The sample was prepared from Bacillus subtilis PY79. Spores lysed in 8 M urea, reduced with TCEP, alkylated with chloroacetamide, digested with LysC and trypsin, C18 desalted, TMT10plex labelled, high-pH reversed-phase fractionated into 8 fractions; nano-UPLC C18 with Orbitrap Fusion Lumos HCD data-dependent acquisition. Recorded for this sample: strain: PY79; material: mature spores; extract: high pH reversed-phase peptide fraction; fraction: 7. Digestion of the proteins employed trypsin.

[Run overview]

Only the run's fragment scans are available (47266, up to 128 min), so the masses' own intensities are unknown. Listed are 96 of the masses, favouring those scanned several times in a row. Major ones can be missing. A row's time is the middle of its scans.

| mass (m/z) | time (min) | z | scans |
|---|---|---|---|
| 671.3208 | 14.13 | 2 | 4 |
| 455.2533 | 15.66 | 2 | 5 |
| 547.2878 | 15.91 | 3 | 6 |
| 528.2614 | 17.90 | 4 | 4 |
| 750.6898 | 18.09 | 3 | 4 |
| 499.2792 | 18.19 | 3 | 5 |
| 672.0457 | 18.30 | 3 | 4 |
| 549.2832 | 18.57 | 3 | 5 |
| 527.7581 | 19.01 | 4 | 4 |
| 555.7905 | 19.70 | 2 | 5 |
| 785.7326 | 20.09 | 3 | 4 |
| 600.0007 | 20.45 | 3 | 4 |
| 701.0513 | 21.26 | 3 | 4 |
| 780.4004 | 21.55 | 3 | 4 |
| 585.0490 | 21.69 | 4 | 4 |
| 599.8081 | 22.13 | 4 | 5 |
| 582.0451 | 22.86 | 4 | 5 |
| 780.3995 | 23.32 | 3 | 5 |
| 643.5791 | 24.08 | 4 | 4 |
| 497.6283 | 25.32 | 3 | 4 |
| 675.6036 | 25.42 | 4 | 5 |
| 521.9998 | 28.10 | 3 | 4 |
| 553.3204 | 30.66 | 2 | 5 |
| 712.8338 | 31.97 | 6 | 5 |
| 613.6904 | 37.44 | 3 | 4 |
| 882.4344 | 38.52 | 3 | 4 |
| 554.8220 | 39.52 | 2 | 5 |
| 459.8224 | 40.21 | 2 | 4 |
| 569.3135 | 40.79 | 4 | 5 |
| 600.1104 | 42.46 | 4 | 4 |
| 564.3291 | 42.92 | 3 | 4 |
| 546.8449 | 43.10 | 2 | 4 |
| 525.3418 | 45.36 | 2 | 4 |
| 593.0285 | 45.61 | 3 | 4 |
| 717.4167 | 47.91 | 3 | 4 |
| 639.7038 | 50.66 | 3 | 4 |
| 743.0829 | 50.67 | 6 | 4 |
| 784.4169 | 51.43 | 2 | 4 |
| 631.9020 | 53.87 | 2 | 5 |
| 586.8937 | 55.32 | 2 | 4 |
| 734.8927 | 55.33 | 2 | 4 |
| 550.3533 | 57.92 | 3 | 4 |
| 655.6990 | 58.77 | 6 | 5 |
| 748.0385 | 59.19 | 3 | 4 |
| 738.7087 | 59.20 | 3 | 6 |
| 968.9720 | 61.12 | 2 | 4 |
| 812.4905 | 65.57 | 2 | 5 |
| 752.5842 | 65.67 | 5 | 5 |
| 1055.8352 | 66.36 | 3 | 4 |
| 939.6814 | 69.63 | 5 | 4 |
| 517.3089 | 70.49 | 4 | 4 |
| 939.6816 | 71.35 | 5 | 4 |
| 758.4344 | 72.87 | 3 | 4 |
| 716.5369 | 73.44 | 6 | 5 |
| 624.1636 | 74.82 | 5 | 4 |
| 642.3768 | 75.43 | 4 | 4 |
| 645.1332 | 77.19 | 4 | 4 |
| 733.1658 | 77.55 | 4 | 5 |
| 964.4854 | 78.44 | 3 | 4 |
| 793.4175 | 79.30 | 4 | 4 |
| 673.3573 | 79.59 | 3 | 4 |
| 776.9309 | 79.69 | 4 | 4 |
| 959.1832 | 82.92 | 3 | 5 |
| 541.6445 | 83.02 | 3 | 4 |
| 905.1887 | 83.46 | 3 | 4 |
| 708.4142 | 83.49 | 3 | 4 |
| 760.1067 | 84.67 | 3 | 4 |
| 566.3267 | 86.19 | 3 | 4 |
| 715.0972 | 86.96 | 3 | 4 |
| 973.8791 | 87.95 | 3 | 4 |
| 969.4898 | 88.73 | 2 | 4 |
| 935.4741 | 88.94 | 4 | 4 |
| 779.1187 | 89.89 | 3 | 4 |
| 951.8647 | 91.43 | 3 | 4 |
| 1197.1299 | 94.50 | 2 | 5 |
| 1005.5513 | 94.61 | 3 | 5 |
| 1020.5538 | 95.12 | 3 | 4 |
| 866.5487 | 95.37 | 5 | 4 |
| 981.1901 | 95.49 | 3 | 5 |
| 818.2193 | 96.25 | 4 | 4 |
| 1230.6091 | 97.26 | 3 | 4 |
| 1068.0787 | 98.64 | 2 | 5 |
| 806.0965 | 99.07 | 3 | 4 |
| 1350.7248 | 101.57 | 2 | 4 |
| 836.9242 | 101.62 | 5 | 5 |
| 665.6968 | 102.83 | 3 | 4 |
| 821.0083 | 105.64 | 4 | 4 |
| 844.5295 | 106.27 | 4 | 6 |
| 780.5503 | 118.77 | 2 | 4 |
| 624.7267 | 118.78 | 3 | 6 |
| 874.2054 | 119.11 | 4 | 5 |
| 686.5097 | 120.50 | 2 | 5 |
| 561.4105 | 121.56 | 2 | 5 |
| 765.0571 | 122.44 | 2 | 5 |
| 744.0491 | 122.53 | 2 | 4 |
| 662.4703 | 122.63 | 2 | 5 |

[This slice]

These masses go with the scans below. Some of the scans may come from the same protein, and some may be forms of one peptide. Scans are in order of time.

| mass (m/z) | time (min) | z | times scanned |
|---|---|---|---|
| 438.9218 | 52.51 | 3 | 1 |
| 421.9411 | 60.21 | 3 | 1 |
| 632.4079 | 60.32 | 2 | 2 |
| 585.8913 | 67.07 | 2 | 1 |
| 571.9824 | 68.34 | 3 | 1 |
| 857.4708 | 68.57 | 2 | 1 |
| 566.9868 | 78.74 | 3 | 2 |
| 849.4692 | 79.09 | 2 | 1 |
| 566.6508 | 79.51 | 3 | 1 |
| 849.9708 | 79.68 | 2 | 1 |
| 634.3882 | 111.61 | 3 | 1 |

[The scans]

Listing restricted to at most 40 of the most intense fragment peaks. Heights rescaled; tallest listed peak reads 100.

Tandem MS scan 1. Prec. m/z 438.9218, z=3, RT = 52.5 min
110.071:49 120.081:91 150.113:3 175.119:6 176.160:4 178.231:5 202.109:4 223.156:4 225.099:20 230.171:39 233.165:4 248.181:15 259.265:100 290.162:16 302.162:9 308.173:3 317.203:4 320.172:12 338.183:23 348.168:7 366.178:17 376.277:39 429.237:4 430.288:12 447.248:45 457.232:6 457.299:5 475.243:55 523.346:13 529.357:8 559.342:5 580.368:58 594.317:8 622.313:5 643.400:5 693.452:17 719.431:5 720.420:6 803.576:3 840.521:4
Candidate: HSLHFLGFK(+229.16) (very high)
From: Uncharacterized protein YqfD (yqfD, P54469)
Assignments: 110.071 -> imm. H, 120.081 -> imm. F, 225.099 -> b2, 230.171 -> tag ion, 320.172 -> b3-H2O, 338.183 -> b3, 376.277 -> y1, 447.248 -> a4, 457.232 -> b4-H2O, 475.243 -> b4, 523.346 -> y2, 580.368 -> y3, 594.317 -> a5, 622.313 -> b5, 693.452 -> y4, 840.521 -> y5

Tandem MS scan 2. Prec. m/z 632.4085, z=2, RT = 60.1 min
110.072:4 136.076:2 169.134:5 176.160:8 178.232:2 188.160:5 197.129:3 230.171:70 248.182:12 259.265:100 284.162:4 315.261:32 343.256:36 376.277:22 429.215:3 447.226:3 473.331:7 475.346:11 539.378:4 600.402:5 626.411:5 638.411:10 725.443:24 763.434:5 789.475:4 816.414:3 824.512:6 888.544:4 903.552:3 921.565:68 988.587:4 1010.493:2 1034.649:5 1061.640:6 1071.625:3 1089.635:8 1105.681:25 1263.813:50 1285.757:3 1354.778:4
Candidate: (+229.16)-LPVSYVK(+229.16) (very high)
From: Uncharacterized protein YqfD (yqfD, P54469)
Assignments: 136.076 -> imm. Y, 230.171 -> tag ion, 284.162 -> internal PVS, 315.261 -> a1, 343.256 -> b1, 376.277 -> y1, 447.226 -> internal PVSY, 475.346 -> y2, 539.378 -> b3, 626.411 -> b4, 638.411 -> y3, 725.443 -> y4, 789.475 -> b5, 824.512 -> y5, 888.544 -> b6, 903.552 -> y6-H2O, 921.565 -> y6, 1263.813 -> parent

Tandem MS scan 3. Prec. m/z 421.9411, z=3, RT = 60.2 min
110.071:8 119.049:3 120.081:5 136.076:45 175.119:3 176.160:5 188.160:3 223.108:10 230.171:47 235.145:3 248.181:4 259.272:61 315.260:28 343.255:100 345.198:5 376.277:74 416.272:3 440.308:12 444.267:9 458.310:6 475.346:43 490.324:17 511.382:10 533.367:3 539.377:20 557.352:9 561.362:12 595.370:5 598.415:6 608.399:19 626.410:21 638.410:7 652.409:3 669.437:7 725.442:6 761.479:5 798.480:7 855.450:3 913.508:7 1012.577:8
The same neutral mass as scan 2, in a different charge state and at about the same time. The peaks in common include scan 2's b1, b3, b4, y1, y2, y3 and y4.
Candidate: (+229.16)-LPVSYVK(+229.16) (very high)
From: Uncharacterized protein YqfD (yqfD, P54469)
Assignments: 136.076 -> imm. Y, 230.171 -> tag ion, 315.260 -> a1, 343.255 -> b1, 376.277 -> y1, 440.308 -> b2, 475.346 -> y2, 511.382 -> a3, 539.377 -> b3, 598.415 -> a4, 608.399 -> b4-H2O, 626.410 -> b4, 638.410 -> y3, 725.442 -> y4

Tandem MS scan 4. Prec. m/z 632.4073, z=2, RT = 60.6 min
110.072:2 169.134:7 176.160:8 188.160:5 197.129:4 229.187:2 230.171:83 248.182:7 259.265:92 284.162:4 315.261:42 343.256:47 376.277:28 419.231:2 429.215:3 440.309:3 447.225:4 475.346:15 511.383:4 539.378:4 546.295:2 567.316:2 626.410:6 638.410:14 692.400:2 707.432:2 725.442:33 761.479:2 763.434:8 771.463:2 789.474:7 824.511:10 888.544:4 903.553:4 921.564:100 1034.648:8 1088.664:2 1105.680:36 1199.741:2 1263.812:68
Same neutral mass as scan 3, in a different charge state and at about the same time. The peaks in common include that scan's b1, b2, b3, b4, y1, y2, y3 and y4.
Candidate: (+229.16)-LPVSYVK(+229.16) (very high)
From: Uncharacterized protein YqfD (yqfD, P54469)
Assignments: 169.134 -> internal PV-CO, 197.129 -> internal PV, 230.171 -> tag ion, 284.162 -> internal PVS, 315.261 -> a1, 343.256 -> b1, 376.277 -> y1, 440.309 -> b2, 447.225 -> internal PVSY, 475.346 -> y2, 511.383 -> a3, 539.378 -> b3, 546.295 -> internal PVSYV, 626.410 -> b4, 638.410 -> y3, 707.432 -> y4-H2O, 725.442 -> y4, 761.479 -> a5, 771.463 -> b5-H2O, 789.474 -> b5, 824.511 -> y5, 888.544 -> b6, 903.553 -> y6-H2O, 921.564 -> y6, 1263.812 -> parent

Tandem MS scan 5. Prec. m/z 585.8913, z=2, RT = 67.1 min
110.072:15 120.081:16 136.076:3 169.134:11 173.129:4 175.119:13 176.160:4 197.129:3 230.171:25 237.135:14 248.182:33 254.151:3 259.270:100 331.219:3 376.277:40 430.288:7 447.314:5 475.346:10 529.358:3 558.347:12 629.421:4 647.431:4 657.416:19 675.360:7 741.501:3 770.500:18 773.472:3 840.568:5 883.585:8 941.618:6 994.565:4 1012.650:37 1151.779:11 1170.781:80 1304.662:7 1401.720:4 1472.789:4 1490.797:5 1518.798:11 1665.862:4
Candidate: (+229.16)-TVQVLLIR (very high)
From: Molybdopterin molybdenumtransferase (moeA, O31703)
Assignments: 175.119 -> y1, 230.171 -> tag ion, 331.219 -> b1, 430.288 -> b2, 558.347 -> b3, 629.421 -> a4, 657.416 -> b4, 741.501 -> y6, 770.500 -> b5, 840.568 -> y7, 883.585 -> b6, 1170.781 -> parent

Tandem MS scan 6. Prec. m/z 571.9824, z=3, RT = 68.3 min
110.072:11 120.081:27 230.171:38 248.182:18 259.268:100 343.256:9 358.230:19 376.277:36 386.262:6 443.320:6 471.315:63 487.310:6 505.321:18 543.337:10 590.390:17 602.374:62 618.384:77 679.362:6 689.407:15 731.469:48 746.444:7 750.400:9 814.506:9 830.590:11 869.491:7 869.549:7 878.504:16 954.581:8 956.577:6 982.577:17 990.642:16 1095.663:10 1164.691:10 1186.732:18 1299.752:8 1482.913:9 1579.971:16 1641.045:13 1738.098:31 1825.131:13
Candidate: (+229.16)-LQFLM(+15.99)M(+15.99)SPEK(+229.16) (very high)
From: Uncharacterized protein YqfD (yqfD, P54469)
Assignments: 120.081 -> imm. F, 230.171 -> tag ion, 343.256 -> b1, 376.277 -> y1, 443.320 -> a2, 471.315 -> b2, 487.310 -> y2-H2O, 505.321 -> y2, 590.390 -> a3, 602.374 -> y3, 618.384 -> b3, 689.407 -> y4, 731.469 -> b4, 814.506 -> b5-CH4SO, 878.504 -> b5

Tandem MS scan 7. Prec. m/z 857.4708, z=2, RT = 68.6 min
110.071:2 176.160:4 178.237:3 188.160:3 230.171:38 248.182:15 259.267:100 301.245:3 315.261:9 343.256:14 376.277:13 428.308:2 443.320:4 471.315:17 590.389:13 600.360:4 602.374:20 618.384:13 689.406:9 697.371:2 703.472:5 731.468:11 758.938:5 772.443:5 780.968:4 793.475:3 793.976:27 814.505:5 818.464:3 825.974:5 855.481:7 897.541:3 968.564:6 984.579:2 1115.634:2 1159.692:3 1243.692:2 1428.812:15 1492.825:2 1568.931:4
Same neutral mass as scan 6, in a different charge state and at about the same time. Shared peaks include scan 6's b1, b2, b3, b4, y1, y3 and y4.
Candidate: (+229.16)-LQFLM(+15.99)M(+15.99)SPEK(+229.16) (very high)
From: Uncharacterized protein YqfD (yqfD, P54469)
Assignments: 230.171 -> tag ion, 315.261 -> a1, 343.256 -> b1, 376.277 -> y1, 443.320 -> a2, 471.315 -> b2, 590.389 -> a3, 602.374 -> y3, 618.384 -> b3, 689.406 -> y4, 703.472 -> a4, 731.468 -> b4, 772.443 -> y5-CH4SO, 814.505 -> b5-CH4SO

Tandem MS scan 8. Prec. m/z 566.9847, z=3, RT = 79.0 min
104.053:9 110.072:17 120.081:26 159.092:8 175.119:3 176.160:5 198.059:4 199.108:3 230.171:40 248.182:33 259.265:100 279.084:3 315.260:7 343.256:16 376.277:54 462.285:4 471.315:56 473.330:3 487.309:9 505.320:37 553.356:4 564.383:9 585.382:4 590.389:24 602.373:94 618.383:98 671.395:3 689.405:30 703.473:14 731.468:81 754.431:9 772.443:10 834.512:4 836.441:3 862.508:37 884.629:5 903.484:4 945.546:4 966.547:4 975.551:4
Candidate: (+229.16)-LQFLMM(+15.99)SPEK(+229.16) isolated at M+1 (very high)
From: Uncharacterized protein YqfD (yqfD, P54469)
Assignments: 104.053 -> imm. M, 120.081 -> imm. F, 230.171 -> tag ion, 279.084 -> internal MM(+15.99), 315.260 -> a1, 343.256 -> b1, 376.277 -> y1, 471.315 -> b2, 487.309 -> y2-H2O, 505.320 -> y2, 590.389 -> a3, 602.373 -> y3, 618.383 -> b3, 671.395 -> y4-H2O, 689.405 -> y4, 703.473 -> a4, 731.468 -> b4, 772.443 -> y5-CH4SO, 834.512 -> a5, 836.441 -> y5, 862.508 -> b5, 903.484 -> y6-CH4SO, 945.546 -> b6-CH4SO

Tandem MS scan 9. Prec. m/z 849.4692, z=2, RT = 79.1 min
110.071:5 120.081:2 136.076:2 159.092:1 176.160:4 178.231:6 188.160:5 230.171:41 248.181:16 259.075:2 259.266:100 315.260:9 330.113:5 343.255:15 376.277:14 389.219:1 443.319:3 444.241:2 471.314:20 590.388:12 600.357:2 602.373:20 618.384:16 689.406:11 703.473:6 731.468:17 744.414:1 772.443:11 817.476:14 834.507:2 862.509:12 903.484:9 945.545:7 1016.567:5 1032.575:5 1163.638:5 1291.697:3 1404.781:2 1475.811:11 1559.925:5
Against scan 6, the neutral mass is about 16.00 Da lighter. The peaks in common include that scan's b1, b2, b3, b4, y1, y3 and y4. Moved by the same mass: scan 6's b5 to 862.509.
Candidate: (+229.16)-LQFLMM(+15.99)SPEK(+229.16) (very high)
From: Uncharacterized protein YqfD (yqfD, P54469)
Assignments: 120.081 -> imm. F, 230.171 -> tag ion, 315.260 -> a1, 343.255 -> b1, 376.277 -> y1, 389.219 -> internal QFL, 443.319 -> a2, 471.314 -> b2, 590.388 -> a3, 602.373 -> y3, 618.384 -> b3, 689.406 -> y4, 703.473 -> a4, 731.468 -> b4, 772.443 -> y5-CH4SO, 817.476 -> parent-CH4SO 2+, 862.509 -> b5, 903.484 -> y6-CH4SO, 945.545 -> b6-CH4SO, 1016.567 -> y7-CH4SO, 1032.575 -> b7-CH4SO, 1163.638 -> y8-CH4SO, 1291.697 -> y9-CH4SO

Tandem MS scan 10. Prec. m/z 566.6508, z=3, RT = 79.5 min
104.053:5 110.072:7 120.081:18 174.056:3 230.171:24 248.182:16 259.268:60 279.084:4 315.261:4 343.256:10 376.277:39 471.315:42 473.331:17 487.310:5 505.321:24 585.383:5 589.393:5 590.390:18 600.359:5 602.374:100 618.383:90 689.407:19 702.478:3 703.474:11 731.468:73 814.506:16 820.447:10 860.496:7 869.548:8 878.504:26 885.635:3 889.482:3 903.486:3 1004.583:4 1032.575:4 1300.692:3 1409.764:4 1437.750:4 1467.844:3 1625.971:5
Same neutral mass as scan 9, at another charge and at about the same time. A modification may sit on another residue here, which would move the fragments between the two sites. Shared peaks include that scan's b1, b2, b3, b4, y1, y3 and y4.
Candidate: (+229.16)-LQFLM(+15.99)MSPEK(+229.16) (very high)
From: Uncharacterized protein YqfD (yqfD, P54469)
Assignments: 104.053 -> imm. M, 120.081 -> imm. F, 230.171 -> tag ion, 279.084 -> internal M(+15.99)M, 315.261 -> a1, 343.256 -> b1, 376.277 -> y1, 471.315 -> b2, 487.310 -> y2-H2O, 505.321 -> y2, 590.390 -> a3, 602.374 -> y3, 618.383 -> b3, 689.407 -> y4, 703.474 -> a4, 731.468 -> b4, 814.506 -> b5-CH4SO, 820.447 -> y5, 860.496 -> b5-H2O, 878.504 -> b5, 903.486 -> y6-CH4SO, 1032.575 -> b7-CH4SO

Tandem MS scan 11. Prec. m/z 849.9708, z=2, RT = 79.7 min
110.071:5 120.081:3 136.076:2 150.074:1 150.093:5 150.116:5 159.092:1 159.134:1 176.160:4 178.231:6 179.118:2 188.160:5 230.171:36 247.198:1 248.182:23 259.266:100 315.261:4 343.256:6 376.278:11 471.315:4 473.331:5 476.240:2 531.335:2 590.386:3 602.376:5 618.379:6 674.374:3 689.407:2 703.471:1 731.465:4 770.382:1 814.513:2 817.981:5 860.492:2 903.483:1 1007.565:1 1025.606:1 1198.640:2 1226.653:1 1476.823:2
Candidate: (+229.16)-LQFLM(+15.99)MSPEK(+229.16) isolated at M+1 (moderate) / (+229.16)-LQFLMM(+15.99)SPEK(+229.16) isolated at M+1 (very low)
Localization is not certain.
From: Uncharacterized protein YqfD (yqfD, P54469)
Assignments (first sequence): 120.081 -> imm. F, 230.171 -> tag ion, 315.261 -> a1, 343.256 -> b1, 376.278 -> y1, 471.315 -> b2, 590.386 -> a3, 602.376 -> y3, 618.379 -> b3, 689.407 -> y4, 703.471 -> a4, 731.465 -> b4, 860.492 -> b5-H2O, 903.483 -> y6-CH4SO

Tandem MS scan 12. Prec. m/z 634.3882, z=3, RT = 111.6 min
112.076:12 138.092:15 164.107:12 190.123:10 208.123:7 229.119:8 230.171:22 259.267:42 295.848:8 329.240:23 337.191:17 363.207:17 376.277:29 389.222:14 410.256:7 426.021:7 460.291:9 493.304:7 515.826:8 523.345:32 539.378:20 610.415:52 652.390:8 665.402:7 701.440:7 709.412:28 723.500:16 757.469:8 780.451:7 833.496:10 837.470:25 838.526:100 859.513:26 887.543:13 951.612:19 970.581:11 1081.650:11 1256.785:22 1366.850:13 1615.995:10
Candidate: (+229.16)-VPLALDLLGAGEFK(+229.16) (very high)
From: Biofilm-surface layer protein A (bslA, P71014)
Assignments: 229.119 -> internal LD, 230.171 -> tag ion, 329.240 -> b1, 376.277 -> y1, 523.345 -> y2, 539.378 -> b3, 610.415 -> b4, 652.390 -> y3, 709.412 -> y4, 723.500 -> b5, 780.451 -> y5, 837.470 -> y6, 838.526 -> b6, 951.612 -> b7

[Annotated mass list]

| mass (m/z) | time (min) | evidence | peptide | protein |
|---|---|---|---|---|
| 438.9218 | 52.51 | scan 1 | HSLHFLGFK(+229.16) | yqfD |
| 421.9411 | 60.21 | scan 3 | (+229.16)-LPVSYVK(+229.16) | yqfD |
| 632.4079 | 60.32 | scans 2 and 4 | (+229.16)-LPVSYVK(+229.16) | yqfD |
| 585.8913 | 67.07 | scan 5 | (+229.16)-TVQVLLIR | moeA |
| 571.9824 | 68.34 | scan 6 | (+229.16)-LQFLM(+15.99)M(+15.99)SPEK(+229.16) | yqfD |
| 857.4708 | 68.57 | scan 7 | (+229.16)-LQFLM(+15.99)M(+15.99)SPEK(+229.16) | yqfD |
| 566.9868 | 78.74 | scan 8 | (+229.16)-LQFLMM(+15.99)SPEK(+229.16) isolated at M+1 | yqfD |
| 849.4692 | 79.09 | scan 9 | (+229.16)-LQFLMM(+15.99)SPEK(+229.16) | yqfD |
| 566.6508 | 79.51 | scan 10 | (+229.16)-LQFLM(+15.99)MSPEK(+229.16) | yqfD |
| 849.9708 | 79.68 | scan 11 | (+229.16)-LQFLM(+15.99)MSPEK(+229.16) isolated at M+1 (site uncertain) | yqfD |
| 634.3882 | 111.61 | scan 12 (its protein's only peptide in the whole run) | (+229.16)-VPLALDLLGAGEFK(+229.16) | bslA (rests on one peptide) |

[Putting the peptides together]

- Scans 1, 2, 3, 4, 6, 7, 8, 9, 10 and 11: 3 peptides of Uncharacterized protein YqfD (yqfD, P54469). These scans cover residues 138-147 and 304-319 of its 398 residues.